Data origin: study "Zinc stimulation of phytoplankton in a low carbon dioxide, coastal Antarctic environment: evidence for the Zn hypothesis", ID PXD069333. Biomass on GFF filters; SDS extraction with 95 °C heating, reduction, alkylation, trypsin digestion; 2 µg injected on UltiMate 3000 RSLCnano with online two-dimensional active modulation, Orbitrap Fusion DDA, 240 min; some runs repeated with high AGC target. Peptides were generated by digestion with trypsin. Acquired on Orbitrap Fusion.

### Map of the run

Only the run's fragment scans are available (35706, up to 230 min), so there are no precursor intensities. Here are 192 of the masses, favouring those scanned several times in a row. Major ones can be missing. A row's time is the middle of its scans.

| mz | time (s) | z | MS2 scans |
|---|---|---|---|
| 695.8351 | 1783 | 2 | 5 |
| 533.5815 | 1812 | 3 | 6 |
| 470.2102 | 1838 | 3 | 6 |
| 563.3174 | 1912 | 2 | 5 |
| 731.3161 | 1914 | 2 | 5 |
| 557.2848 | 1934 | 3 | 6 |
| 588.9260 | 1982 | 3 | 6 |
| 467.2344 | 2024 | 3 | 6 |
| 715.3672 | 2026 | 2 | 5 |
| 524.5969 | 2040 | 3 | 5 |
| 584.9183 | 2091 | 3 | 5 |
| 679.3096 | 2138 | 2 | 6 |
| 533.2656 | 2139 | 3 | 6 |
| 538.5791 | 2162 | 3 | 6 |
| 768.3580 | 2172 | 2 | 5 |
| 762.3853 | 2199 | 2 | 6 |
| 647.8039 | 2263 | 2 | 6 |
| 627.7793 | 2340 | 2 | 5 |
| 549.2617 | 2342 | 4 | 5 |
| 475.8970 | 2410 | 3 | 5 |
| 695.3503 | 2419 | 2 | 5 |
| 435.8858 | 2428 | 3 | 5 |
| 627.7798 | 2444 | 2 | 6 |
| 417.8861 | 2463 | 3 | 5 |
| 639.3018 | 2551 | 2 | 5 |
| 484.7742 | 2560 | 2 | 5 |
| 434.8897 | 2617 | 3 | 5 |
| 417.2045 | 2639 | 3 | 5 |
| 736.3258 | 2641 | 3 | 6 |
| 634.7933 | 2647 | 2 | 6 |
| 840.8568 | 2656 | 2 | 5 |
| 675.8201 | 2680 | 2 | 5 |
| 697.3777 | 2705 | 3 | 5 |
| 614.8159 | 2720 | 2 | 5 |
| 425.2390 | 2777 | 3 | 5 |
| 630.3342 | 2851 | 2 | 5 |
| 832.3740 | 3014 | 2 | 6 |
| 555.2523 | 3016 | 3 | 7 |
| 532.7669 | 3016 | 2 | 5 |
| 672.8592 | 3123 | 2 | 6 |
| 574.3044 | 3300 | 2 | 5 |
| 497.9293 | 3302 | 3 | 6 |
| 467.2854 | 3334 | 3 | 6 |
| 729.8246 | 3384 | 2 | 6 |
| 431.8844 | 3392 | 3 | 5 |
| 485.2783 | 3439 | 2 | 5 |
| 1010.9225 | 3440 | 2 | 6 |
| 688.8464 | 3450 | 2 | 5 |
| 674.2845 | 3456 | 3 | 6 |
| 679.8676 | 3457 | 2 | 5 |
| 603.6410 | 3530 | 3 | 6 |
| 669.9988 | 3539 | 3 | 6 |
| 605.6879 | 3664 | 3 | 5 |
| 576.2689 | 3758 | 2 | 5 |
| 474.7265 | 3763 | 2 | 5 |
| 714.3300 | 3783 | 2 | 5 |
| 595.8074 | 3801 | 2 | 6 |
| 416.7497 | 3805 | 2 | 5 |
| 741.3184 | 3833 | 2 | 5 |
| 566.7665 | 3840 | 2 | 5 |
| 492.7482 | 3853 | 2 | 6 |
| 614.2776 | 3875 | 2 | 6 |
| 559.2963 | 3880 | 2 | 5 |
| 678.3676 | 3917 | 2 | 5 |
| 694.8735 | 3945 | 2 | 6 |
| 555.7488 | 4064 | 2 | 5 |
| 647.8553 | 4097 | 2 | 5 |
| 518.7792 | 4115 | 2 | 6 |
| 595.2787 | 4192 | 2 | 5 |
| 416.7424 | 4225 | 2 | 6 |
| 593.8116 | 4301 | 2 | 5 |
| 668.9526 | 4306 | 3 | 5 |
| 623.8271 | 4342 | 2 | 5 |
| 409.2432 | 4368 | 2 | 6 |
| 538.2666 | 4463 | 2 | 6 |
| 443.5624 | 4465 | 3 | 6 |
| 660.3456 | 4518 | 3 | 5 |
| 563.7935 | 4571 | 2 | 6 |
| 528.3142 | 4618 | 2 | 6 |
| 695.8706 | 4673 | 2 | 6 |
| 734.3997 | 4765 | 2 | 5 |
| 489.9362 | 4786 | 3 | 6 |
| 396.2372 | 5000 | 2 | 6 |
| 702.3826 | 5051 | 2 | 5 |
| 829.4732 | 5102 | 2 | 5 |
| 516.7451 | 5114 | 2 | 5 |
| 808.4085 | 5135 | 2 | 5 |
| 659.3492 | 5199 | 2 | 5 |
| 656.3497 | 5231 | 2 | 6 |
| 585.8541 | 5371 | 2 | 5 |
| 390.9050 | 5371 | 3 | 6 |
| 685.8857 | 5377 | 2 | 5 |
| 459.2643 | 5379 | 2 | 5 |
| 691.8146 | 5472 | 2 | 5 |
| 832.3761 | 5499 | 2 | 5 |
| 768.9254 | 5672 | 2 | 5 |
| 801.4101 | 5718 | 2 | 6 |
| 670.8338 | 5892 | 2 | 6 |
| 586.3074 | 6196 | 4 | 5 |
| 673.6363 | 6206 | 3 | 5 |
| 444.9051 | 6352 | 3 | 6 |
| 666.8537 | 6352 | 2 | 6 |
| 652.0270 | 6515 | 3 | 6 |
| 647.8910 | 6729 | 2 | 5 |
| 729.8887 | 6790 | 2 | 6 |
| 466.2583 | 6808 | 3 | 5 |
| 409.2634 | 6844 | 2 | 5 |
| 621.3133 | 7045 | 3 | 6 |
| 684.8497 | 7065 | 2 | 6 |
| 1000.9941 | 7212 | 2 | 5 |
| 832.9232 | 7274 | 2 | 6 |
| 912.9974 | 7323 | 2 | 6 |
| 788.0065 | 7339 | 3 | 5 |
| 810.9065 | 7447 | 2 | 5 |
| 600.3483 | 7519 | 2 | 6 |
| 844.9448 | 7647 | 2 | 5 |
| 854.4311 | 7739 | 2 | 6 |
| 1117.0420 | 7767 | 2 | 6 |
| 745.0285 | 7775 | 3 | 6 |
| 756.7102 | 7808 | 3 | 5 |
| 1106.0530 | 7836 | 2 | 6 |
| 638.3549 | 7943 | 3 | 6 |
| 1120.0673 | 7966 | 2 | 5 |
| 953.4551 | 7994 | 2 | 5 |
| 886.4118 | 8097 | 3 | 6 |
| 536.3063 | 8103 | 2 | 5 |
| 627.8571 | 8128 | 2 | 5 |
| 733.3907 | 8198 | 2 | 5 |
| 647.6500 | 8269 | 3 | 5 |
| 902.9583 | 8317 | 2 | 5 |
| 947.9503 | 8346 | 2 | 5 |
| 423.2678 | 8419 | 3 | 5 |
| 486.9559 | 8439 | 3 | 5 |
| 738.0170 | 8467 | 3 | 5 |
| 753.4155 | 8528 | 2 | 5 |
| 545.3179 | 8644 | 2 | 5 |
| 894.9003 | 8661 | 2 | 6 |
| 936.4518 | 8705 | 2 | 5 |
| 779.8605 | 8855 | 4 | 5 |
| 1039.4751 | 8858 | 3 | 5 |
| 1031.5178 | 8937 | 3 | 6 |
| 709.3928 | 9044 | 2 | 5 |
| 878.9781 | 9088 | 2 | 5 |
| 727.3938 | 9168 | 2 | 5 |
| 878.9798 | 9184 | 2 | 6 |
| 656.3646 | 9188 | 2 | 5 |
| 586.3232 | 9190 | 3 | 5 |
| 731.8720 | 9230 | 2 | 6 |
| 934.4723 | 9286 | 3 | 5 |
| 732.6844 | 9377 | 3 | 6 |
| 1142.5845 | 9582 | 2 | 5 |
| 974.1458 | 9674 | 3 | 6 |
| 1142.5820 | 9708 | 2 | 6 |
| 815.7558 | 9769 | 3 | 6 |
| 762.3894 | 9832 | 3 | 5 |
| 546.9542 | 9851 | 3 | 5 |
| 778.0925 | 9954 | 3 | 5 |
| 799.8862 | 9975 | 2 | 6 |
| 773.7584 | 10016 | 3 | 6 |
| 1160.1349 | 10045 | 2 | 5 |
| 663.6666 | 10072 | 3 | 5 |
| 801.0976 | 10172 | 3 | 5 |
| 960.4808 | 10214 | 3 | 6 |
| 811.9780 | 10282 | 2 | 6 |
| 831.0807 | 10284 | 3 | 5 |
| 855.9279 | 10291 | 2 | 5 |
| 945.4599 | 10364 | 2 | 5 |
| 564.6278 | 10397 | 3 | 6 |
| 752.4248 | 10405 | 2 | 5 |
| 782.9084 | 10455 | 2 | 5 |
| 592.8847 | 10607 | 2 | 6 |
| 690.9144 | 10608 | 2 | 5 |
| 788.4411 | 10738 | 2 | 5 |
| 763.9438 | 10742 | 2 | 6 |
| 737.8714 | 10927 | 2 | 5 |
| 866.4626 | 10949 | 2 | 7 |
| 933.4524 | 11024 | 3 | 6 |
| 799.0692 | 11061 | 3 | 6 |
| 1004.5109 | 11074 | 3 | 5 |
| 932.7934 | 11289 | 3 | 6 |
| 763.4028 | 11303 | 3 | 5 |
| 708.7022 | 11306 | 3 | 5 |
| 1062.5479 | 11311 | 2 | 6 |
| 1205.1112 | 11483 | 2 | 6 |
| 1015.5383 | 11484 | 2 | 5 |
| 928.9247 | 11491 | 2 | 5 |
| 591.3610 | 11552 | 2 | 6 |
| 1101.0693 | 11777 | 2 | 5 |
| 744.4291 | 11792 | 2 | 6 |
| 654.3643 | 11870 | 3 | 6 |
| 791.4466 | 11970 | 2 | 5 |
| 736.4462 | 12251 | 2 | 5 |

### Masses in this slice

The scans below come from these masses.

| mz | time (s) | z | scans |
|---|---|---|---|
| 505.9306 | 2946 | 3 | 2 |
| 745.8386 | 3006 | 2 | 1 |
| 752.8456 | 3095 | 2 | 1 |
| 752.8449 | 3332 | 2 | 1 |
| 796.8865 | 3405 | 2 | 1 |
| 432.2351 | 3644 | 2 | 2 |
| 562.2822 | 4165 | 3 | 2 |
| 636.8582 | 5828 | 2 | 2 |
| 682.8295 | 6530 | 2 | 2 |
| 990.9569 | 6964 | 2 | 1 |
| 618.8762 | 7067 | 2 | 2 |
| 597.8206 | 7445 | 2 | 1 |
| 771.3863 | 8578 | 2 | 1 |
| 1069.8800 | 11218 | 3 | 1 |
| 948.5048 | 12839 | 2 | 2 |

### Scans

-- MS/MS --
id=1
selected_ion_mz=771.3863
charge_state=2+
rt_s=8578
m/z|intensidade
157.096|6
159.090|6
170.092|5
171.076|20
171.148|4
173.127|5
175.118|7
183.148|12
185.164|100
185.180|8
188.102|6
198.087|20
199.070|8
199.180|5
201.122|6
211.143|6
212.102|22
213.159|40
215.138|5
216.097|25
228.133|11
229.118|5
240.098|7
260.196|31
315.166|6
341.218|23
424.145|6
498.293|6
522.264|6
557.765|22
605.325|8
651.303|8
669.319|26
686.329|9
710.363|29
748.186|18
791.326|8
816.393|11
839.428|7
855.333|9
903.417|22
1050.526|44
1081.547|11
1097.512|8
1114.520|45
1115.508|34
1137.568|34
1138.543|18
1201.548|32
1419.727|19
Fragment matches: [(185.164, "a2+"), (188.102, "internal QS-CO"), (198.087, "internal QS-H2O"), (201.122, "internal DI-CO"), (212.102, "internal PN"), (213.159, "b2+"), (216.097, "internal QS"), (228.133, "internal VQ"), (229.118, "internal DI"), (260.196, "y2+"), (315.166, "internal VQS"), (341.218, "b3+"), (522.264, "y4+"), (557.765, "y9++"), (605.325, "y5-CH4SO+"), (669.319, "y5+"), (816.393, "y6+"), (839.428, "y7-CH4SO+"), (903.417, "y7+"), (1050.526, "y9-CH4SO+"), (1114.520, "y9+"), (1201.548, "y10+")]
Hits:
* LVQSPNSFFM(+15.99)DIK (confidence 0.99)

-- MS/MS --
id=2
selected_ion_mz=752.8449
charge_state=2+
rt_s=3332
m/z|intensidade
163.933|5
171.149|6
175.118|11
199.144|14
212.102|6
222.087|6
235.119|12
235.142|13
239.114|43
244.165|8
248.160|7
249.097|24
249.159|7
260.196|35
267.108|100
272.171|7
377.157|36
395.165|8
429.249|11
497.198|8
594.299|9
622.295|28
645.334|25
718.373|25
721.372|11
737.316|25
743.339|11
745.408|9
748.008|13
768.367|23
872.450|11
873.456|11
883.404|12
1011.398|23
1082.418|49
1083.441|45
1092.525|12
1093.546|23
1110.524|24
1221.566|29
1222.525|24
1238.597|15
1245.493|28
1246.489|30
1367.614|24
Fragment matches: [(239.114, "a2+"), (249.097, "b2-H2O+"), (260.196, "y2+"), (267.108, "b2+"), (377.157, "b3-H2O+"), (395.165, "b3+"), (594.299, "a5+"), (622.295, "b5+"), (737.316, "b6+"), (768.367, "y7+"), (883.404, "y8+"), (1082.418, "b10+"), (1092.525, "y10-H2O+"), (1110.524, "y10+"), (1221.566, "y11-NH3+"), (1238.597, "y11+"), (1245.493, "b11+"), (1246.489, "b11+ isotope"), (1367.614, "y12+")]
Hits:
* HEQNLDC(+71.04)GGGYIK (confidence 0.65)

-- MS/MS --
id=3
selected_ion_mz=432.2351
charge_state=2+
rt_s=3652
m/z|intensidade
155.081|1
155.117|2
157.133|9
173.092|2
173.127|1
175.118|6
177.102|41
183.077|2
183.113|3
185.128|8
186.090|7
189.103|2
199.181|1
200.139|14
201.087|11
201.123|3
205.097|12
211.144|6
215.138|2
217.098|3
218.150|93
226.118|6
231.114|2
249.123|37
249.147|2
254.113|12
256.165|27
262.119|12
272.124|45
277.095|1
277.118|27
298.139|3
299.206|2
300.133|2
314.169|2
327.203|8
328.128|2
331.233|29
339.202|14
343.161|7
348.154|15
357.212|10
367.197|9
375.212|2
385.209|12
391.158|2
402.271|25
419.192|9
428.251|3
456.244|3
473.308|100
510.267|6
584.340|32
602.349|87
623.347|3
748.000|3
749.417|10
Fragment matches: [(157.133, "internal AI-CO"), (173.092, "internal EA-CO"), (177.102, "internal GF-CO"), (183.077, "internal EA-H2O"), (185.128, "internal AI"), (200.139, "y2-H2O+"), (201.087, "internal EA"), (201.123, "y2-NH3+"), (205.097, "internal GF"), (218.150, "y2+"), (249.123, "internal FE-CO"), (254.113, "internal EAA-H2O"), (256.165, "internal AAI"), (262.119, "b3+"), (272.124, "internal EAA"), (277.118, "internal FE"), (327.203, "internal AAIA"), (331.233, "y3+"), (348.154, "internal FEA"), (375.212, "y7++"), (385.209, "internal EAAI"), (391.158, "b4+"), (402.271, "y4+"), (419.192, "internal FEAA"), (473.308, "y5+"), (584.340, "y6-H2O+"), (602.349, "y6+"), (749.417, "y7+")]
Hits:
* GGFEAAIAK (confidence 0.99)

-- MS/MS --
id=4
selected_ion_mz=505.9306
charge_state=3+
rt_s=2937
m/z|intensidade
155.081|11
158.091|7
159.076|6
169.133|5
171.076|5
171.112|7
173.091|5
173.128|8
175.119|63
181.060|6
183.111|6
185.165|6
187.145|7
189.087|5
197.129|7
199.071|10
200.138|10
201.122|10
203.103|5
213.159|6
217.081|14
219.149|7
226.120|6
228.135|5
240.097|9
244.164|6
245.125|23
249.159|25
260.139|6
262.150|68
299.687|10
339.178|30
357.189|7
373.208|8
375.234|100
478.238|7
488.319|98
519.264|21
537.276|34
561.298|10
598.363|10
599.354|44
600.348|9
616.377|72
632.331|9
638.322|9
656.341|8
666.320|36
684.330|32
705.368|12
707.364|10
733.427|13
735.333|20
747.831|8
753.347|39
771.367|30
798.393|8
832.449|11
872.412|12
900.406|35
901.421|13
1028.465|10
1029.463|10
Fragment matches: [(158.091, "y1-NH3+"), (171.112, "b2+"), (173.128, "internal LS-CO"), (175.119, "y1+"), (183.111, "internal LS-H2O"), (201.122, "internal LS"), (245.125, "y2-NH3+"), (262.150, "y2+"), (299.687, "y5-H2O++"), (339.178, "internal ERA-H2O"), (357.189, "internal ERA"), (375.234, "y3+"), (488.319, "y4+"), (598.363, "y5-H2O+"), (599.354, "y5-NH3+"), (616.377, "y5+"), (753.347, "b7-H2O+"), (771.367, "b7+"), (872.412, "a8+"), (900.406, "b8+"), (1028.465, "b9+"), (1029.463, "b9+ isotope")]
Hits:
* GLDEERAEQLLSR (confidence 0.99)

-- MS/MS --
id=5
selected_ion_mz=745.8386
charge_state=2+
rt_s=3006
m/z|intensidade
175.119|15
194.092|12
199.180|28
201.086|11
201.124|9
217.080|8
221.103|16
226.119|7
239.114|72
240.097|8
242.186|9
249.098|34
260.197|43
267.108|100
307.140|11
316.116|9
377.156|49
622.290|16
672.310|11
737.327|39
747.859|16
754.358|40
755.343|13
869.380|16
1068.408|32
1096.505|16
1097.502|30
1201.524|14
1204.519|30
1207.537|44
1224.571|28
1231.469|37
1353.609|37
Fragment matches: [(239.114, "a2+"), (242.186, "y2-H2O+"), (249.098, "b2-H2O+"), (260.197, "y2+"), (267.108, "b2+"), (377.156, "b3-H2O+"), (622.290, "b5+"), (737.327, "b6+"), (754.358, "y7+"), (869.380, "y8+"), (1068.408, "b10+"), (1096.505, "y10+"), (1207.537, "y11-NH3+"), (1224.571, "y11+"), (1231.469, "b11+"), (1353.609, "y12+")]
Hits:
* HEQNLDC(+57.02)GGGYIK (confidence 0.99)

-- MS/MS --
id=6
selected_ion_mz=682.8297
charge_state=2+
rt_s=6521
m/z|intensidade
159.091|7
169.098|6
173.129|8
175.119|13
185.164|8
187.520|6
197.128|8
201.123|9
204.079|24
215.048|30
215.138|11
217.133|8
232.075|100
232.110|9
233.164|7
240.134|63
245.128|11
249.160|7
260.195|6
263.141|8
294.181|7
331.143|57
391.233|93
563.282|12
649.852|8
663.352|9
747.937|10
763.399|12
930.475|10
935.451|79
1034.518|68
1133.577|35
Fragment matches: [(173.129, "internal TV-CO"), (201.123, "internal TV"), (204.079, "a2+"), (217.133, "internal PF-CO"), (232.075, "b2+"), (245.128, "internal PF"), (294.181, "y2+"), (331.143, "b3+"), (391.233, "y3+"), (563.282, "y5+"), (763.399, "y7+"), (935.451, "y9+"), (1034.518, "y10+"), (1133.577, "y11+")]
Hits:
* AC(+57.02)VVGDTVGDPFK (confidence 0.99)

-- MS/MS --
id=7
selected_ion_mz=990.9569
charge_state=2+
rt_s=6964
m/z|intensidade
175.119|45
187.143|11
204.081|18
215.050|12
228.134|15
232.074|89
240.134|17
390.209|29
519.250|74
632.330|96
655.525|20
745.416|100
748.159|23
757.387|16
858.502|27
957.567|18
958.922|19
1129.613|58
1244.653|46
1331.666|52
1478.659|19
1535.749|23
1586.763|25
Fragment matches: [(175.119, "y1+"), (204.081, "a2+"), (232.074, "b2+"), (390.209, "y3+"), (519.250, "y4+"), (632.330, "y5+"), (745.416, "y6+"), (858.502, "y7+"), (957.567, "y8+"), (1129.613, "y10+"), (1244.653, "y11+"), (1331.666, "y12+"), (1535.749, "y14+"), (1586.763, "y15-CH4SO+")]
Hits:
* AC(+57.02)VDGM(+15.99)SDGDVILLENTR (confidence 0.99)

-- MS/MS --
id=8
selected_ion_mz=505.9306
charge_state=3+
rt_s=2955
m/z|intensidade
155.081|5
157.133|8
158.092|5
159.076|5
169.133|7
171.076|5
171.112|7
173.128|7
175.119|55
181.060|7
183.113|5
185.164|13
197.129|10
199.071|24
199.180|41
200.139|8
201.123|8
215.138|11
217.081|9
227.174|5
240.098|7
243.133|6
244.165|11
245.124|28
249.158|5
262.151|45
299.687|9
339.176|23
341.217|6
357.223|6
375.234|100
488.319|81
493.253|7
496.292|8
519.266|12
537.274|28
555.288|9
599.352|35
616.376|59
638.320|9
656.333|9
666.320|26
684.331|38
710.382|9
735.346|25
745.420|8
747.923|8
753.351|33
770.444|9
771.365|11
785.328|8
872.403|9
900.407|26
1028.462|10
The same precursor as scan 4 and at about the same time. Recurring here: scan 4's b7+, b8+, b9+, y1+, y2+, y3+, y4+ and y5+.
Fragment matches: [(158.092, "y1-NH3+"), (171.112, "b2+"), (173.128, "internal LS-CO"), (175.119, "y1+"), (183.113, "internal LS-H2O"), (199.180, "internal LL-CO"), (201.123, "internal LS"), (227.174, "internal LL"), (245.124, "y2-NH3+"), (262.151, "y2+"), (299.687, "y5-H2O++"), (357.223, "y3-H2O+"), (375.234, "y3+"), (488.319, "y4+"), (599.352, "y5-NH3+"), (616.376, "y5+"), (745.420, "y6+"), (753.351, "b7-H2O+"), (771.365, "b7+"), (900.407, "b8+"), (1028.462, "b9+")]
Hits:
* GLDEERAEQLLSR (confidence 0.99)

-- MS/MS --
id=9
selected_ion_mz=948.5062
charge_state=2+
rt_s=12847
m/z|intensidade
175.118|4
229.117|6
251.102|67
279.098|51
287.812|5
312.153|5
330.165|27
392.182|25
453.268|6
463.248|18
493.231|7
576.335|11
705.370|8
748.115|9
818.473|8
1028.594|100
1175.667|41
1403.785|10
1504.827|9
Fragment matches: [(229.117, "internal DL"), (251.102, "a2+"), (279.098, "b2+"), (312.153, "internal LTD-H2O"), (330.165, "internal LTD"), (392.182, "b3+"), (453.268, "internal PIIE"), (463.248, "y5+"), (493.231, "b4+"), (576.335, "y6+"), (705.370, "y7+"), (818.473, "y8+"), (1028.594, "y10+"), (1175.667, "y11+"), (1403.785, "y13+"), (1504.827, "y14+")]
Hits:
* DYLTDLFPIIELGTSAK (confidence 0.50)
* DYLTDLFPILELGTSAK (confidence 0.50)
These differ only by I and L, which have the same mass.

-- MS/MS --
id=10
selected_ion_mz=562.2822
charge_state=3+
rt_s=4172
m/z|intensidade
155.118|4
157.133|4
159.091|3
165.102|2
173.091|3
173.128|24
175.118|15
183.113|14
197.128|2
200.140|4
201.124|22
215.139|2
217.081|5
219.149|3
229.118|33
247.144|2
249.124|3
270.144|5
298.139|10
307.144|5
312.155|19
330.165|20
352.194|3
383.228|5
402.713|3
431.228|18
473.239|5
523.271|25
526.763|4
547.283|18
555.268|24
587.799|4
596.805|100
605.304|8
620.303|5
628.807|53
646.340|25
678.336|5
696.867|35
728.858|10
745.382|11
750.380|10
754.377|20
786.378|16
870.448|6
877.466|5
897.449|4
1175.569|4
Fragment matches: [(175.118, "y1+"), (201.124, "a2+"), (229.118, "b2+"), (312.155, "b3-H2O+"), (330.165, "b3+"), (352.194, "y6++"), (402.713, "y7++"), (523.271, "y10-CH4SO++"), (526.763, "y9++"), (547.283, "y5+"), (555.268, "y10++"), (596.805, "y11-CH4SO++"), (620.303, "y11-NH3++"), (628.807, "y11++"), (646.340, "y12-CH4SO++"), (678.336, "y12++"), (696.867, "y13-CH4SO++"), (728.858, "y13++"), (754.377, "y14-CH4SO++"), (786.378, "y14++")]
Hits:
* LDTVFGTM(+15.99)TRPSSTR (confidence 0.99)

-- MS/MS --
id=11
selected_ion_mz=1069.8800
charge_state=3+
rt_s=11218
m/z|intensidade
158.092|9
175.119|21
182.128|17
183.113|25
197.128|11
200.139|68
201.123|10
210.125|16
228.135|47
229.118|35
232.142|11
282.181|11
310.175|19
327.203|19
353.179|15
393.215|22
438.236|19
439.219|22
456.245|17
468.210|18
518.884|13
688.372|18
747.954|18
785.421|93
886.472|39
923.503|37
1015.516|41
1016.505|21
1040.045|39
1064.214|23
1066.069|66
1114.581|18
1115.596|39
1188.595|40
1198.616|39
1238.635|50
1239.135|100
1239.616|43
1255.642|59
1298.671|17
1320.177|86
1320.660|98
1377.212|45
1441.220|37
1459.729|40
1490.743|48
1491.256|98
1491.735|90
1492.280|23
Fragment matches: [(158.092, "y1-NH3+"), (175.119, "y1+"), (200.139, "a2+"), (201.123, "internal VE-CO"), (210.125, "b2-H2O+"), (228.135, "b2+"), (229.118, "internal VE"), (310.175, "b3-NH3+"), (327.203, "b3+"), (393.215, "y8++"), (438.236, "b4-H2O+"), (439.219, "b4-NH3+"), (456.245, "b4+"), (688.372, "y7+"), (785.421, "y8+"), (886.472, "y9+"), (923.503, "y17++"), (1015.516, "y10+"), (1064.214, "prec-NH3+++"), (1066.069, "y20++"), (1114.581, "y11+"), (1238.635, "y23++"), (1239.135, "y23++ isotope"), (1441.220, "y26++"), (1490.743, "y27++"), (1491.256, "y27++ isotope")]
Hits:
* QVVELYTEDGLDRPFFAIVETPGSGNVVR (confidence 0.90)

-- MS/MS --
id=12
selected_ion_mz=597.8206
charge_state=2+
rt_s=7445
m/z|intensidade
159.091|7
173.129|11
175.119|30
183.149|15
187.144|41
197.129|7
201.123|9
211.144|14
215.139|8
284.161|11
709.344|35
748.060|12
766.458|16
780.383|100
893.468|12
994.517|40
Fragment matches: [(173.129, "a2+"), (175.119, "y1+"), (187.144, "internal TL-CO"), (197.129, "internal TL-H2O"), (201.123, "b2+"), (215.139, "internal TL"), (284.161, "b3-H2O+"), (709.344, "y5+"), (780.383, "y6+"), (893.468, "y7+"), (994.517, "y8+")]
Hits:
* VTTLANC(+57.02)FLR (confidence 0.99)

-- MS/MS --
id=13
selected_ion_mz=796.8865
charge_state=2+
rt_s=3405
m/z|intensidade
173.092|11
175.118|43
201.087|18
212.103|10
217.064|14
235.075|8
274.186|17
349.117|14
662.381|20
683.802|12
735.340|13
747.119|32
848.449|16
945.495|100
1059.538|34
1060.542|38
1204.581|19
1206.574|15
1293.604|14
Fragment matches: [(173.092, "a2+"), (175.118, "y1+"), (201.087, "b2+"), (212.103, "internal NP"), (217.064, "internal SM(+15.99)-H2O"), (235.075, "internal SM(+15.99)"), (274.186, "y2+"), (349.117, "internal SM(+15.99)N"), (662.381, "y6+"), (848.449, "y8+"), (945.495, "y9+"), (1059.538, "y10+"), (1060.542, "y10+ isotope"), (1206.574, "y11+"), (1293.604, "y12+")]
Hits:
* EAVSM(+15.99)NPADSSTIVR (confidence 0.99)

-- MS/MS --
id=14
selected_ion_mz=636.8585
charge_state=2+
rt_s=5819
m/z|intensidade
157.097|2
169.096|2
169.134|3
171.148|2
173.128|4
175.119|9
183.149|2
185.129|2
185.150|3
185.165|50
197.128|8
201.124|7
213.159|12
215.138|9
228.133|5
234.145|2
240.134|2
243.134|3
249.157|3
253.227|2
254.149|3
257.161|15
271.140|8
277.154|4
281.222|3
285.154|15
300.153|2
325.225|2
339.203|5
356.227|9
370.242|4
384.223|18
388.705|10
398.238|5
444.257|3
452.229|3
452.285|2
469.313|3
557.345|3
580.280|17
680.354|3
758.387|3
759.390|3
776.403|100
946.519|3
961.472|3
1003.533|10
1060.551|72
Fragment matches: [(157.097, "internal VG"), (169.134, "internal PV-CO"), (175.119, "y1+"), (185.165, "a2+"), (197.128, "internal PV"), (213.159, "b2+"), (228.133, "internal IGG"), (254.149, "internal PVG"), (285.154, "internal IGGG"), (356.227, "a5+"), (384.223, "b5+"), (388.705, "y8++"), (452.229, "y4+"), (580.280, "y6+"), (776.403, "y8+"), (1003.533, "y11+"), (1060.551, "y12+")]
Hits:
* VIGGGLPVGAYGGR (confidence 0.99)

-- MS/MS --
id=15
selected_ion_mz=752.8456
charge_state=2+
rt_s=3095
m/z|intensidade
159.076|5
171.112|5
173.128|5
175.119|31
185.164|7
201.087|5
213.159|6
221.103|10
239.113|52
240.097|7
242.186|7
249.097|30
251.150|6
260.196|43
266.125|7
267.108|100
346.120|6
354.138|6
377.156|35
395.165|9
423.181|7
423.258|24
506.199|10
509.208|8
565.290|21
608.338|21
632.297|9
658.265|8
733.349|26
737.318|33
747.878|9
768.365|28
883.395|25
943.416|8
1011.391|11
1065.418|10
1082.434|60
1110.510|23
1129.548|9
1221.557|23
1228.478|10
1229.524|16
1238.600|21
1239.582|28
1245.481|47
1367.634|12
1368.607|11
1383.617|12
Fragment matches: [(239.113, "a2+"), (242.186, "y2-H2O+"), (249.097, "b2-H2O+"), (260.196, "y2+"), (267.108, "b2+"), (377.156, "b3-H2O+"), (395.165, "b3+"), (423.258, "y3+"), (509.208, "b4+"), (737.318, "b6+"), (768.365, "y7+"), (883.395, "y8+"), (1065.418, "b10-NH3+"), (1082.434, "b10+"), (1110.510, "y10+"), (1221.557, "y11-NH3+"), (1228.478, "b11-NH3+"), (1245.481, "b11+"), (1367.634, "y12+")]
Hits:
* HEQNLDC(+71.04)GGGYIK (confidence 0.40)

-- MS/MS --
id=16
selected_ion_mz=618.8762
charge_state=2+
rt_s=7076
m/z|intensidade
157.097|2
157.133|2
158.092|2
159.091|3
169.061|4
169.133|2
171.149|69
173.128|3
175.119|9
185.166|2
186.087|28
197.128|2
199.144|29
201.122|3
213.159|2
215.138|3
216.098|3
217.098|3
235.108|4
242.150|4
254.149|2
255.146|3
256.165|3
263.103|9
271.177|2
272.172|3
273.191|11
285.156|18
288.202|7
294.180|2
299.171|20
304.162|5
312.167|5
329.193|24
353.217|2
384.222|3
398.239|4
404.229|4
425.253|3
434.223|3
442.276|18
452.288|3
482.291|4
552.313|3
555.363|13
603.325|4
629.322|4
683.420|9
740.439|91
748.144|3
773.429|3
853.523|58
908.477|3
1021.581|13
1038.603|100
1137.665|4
Fragment matches: none made
Hits: no reliable match

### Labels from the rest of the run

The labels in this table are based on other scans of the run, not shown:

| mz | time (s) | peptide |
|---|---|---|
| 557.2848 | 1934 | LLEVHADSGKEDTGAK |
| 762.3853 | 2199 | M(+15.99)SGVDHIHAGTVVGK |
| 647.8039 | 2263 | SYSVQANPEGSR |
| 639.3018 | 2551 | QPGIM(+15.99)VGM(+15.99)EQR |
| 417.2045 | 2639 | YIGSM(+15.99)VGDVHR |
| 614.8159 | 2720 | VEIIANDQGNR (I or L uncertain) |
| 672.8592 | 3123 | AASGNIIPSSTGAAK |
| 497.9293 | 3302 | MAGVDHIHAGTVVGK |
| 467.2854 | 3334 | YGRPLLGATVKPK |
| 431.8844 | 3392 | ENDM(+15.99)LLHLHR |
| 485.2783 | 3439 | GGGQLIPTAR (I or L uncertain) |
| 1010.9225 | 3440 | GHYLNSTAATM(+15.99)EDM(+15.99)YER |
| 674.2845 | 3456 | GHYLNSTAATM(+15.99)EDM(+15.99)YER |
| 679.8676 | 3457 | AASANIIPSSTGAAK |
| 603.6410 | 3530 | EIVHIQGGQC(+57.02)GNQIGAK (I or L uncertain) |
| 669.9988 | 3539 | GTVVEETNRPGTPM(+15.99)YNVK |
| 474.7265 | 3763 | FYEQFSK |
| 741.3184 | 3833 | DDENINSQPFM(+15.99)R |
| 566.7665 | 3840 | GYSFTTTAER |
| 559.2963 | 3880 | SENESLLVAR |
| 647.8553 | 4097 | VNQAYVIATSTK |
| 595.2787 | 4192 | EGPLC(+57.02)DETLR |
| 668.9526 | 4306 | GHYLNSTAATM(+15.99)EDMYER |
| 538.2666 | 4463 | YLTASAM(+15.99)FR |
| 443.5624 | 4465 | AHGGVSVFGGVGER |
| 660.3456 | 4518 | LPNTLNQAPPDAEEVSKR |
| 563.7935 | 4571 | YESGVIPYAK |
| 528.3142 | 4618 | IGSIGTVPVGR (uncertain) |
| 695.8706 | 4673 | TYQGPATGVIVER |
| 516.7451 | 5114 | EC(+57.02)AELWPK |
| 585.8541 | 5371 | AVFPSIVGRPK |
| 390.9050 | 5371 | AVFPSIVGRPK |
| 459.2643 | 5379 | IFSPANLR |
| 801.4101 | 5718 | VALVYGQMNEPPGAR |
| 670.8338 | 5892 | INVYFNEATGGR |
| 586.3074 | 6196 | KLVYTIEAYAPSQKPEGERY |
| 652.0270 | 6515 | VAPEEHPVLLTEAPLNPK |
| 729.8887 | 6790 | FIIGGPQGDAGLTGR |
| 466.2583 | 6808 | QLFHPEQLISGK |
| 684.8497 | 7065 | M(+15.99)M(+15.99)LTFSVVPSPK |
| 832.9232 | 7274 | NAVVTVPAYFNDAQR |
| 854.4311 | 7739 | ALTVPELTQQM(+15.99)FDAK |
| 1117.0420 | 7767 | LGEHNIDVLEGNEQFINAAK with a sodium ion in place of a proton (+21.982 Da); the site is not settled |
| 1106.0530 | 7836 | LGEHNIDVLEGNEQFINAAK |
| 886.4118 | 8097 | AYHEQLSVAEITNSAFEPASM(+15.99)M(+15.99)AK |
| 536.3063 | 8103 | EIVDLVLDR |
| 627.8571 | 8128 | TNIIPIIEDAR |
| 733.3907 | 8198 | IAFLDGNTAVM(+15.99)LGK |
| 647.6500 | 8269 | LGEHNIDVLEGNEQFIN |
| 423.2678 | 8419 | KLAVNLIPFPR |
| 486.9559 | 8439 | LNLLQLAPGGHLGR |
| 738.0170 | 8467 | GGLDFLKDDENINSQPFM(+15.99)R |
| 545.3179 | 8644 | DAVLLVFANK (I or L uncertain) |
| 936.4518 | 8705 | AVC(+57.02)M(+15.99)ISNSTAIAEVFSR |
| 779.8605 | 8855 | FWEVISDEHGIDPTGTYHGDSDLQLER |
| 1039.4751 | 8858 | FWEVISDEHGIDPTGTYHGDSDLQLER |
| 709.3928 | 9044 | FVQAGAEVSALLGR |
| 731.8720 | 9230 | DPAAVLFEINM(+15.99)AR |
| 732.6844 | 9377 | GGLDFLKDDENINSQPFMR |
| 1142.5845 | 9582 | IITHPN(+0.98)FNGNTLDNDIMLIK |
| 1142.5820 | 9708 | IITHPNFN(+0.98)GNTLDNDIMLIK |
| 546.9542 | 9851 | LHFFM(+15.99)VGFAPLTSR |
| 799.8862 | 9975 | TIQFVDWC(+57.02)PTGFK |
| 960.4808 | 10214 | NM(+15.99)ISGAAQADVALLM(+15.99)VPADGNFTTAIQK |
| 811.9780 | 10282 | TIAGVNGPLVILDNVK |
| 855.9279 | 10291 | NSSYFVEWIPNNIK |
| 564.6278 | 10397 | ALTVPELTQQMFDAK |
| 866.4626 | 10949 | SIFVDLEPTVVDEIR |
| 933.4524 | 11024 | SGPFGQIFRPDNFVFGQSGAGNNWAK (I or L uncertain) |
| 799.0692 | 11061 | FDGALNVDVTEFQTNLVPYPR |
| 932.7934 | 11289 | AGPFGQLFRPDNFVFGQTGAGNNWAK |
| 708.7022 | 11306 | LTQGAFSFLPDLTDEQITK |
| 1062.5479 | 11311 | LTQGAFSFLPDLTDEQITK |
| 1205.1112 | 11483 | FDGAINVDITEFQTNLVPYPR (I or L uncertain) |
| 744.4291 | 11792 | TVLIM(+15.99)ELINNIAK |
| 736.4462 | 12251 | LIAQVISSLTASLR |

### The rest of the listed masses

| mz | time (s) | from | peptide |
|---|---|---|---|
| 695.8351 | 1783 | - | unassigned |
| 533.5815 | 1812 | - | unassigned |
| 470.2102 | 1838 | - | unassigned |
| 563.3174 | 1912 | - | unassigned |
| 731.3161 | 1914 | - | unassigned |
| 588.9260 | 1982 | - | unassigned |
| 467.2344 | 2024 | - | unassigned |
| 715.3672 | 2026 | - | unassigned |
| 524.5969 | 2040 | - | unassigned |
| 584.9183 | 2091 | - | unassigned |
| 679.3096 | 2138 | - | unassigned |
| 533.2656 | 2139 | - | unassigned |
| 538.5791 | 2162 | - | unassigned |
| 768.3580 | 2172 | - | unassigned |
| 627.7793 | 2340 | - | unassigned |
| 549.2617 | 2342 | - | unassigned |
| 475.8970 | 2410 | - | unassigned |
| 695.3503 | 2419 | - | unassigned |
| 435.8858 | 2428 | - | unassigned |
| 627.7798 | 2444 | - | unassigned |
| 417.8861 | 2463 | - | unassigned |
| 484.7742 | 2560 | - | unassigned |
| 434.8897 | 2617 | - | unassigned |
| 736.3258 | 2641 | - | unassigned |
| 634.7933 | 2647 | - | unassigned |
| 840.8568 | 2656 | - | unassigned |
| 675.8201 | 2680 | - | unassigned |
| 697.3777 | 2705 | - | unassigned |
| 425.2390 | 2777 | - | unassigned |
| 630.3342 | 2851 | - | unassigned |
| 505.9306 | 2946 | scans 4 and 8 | GLDEERAEQLLSR |
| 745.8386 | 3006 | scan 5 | HEQNLDC(+57.02)GGGYIK |
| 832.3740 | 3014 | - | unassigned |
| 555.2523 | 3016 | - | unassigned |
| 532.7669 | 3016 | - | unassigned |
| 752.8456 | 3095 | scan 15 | HEQNLDC(+71.04)GGGYIK (only a guess) |
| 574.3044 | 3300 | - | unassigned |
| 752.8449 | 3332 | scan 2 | HEQNLDC(+71.04)GGGYIK (uncertain) |
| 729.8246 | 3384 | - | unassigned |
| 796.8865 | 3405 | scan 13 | EAVSM(+15.99)NPADSSTIVR |
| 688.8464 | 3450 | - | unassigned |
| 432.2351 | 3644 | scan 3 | GGFEAAIAK |
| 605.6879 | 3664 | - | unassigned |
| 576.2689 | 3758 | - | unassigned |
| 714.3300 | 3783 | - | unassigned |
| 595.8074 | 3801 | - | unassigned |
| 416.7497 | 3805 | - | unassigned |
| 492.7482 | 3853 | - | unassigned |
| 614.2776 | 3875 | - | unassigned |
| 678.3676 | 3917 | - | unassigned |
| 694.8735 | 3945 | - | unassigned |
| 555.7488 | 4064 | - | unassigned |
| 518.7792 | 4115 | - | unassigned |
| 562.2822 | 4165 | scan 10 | LDTVFGTM(+15.99)TRPSSTR |
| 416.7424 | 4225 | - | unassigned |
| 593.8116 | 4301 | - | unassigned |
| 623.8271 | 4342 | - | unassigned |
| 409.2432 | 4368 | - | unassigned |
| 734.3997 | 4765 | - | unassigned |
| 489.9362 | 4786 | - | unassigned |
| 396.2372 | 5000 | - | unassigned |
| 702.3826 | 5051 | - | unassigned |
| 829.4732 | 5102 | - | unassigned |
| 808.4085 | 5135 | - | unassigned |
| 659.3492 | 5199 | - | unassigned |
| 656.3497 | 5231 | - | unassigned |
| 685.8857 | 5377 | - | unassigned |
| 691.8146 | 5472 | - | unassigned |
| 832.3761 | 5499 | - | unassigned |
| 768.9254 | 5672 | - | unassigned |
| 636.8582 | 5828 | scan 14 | VIGGGLPVGAYGGR |
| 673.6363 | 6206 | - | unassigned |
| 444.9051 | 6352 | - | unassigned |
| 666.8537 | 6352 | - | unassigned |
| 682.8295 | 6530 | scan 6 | AC(+57.02)VVGDTVGDPFK |
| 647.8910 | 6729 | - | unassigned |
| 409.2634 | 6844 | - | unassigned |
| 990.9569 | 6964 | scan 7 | AC(+57.02)VDGM(+15.99)SDGDVILLENTR |
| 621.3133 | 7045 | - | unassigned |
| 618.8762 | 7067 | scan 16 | unassigned |
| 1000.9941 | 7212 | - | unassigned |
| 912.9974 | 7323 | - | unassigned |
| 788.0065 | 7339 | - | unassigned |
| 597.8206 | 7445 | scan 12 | VTTLANC(+57.02)FLR |
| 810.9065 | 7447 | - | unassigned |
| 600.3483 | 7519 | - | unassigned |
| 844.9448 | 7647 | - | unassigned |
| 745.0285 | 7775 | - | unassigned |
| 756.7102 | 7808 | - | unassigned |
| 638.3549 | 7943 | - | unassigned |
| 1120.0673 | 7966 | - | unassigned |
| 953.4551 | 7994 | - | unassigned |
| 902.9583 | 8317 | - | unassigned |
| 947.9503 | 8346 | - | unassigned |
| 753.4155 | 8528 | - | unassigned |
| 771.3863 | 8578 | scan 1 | LVQSPNSFFM(+15.99)DIK |
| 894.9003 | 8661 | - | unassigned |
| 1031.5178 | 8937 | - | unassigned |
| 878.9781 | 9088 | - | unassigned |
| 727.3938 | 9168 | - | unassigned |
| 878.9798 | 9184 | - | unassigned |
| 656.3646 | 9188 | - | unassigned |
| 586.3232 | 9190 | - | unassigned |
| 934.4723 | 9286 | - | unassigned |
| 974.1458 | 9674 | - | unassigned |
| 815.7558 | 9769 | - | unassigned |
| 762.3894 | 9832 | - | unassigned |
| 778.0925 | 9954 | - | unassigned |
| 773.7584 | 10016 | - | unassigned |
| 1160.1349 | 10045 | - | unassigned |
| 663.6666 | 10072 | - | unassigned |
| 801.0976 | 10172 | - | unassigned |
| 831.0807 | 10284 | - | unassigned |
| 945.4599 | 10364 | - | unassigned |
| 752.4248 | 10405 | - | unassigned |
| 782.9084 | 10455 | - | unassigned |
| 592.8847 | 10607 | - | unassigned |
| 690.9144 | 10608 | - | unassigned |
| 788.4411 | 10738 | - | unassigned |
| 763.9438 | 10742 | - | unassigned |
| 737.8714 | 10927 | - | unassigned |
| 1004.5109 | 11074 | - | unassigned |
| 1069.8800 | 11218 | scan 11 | QVVELYTEDGLDRPFFAIVETPGSGNVVR |
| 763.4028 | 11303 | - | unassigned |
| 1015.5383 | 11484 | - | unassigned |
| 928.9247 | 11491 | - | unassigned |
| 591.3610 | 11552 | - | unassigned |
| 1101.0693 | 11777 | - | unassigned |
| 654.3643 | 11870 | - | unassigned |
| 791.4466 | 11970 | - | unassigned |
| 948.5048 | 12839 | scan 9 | DYLTDLFPIIELGTSAK (I or L uncertain) |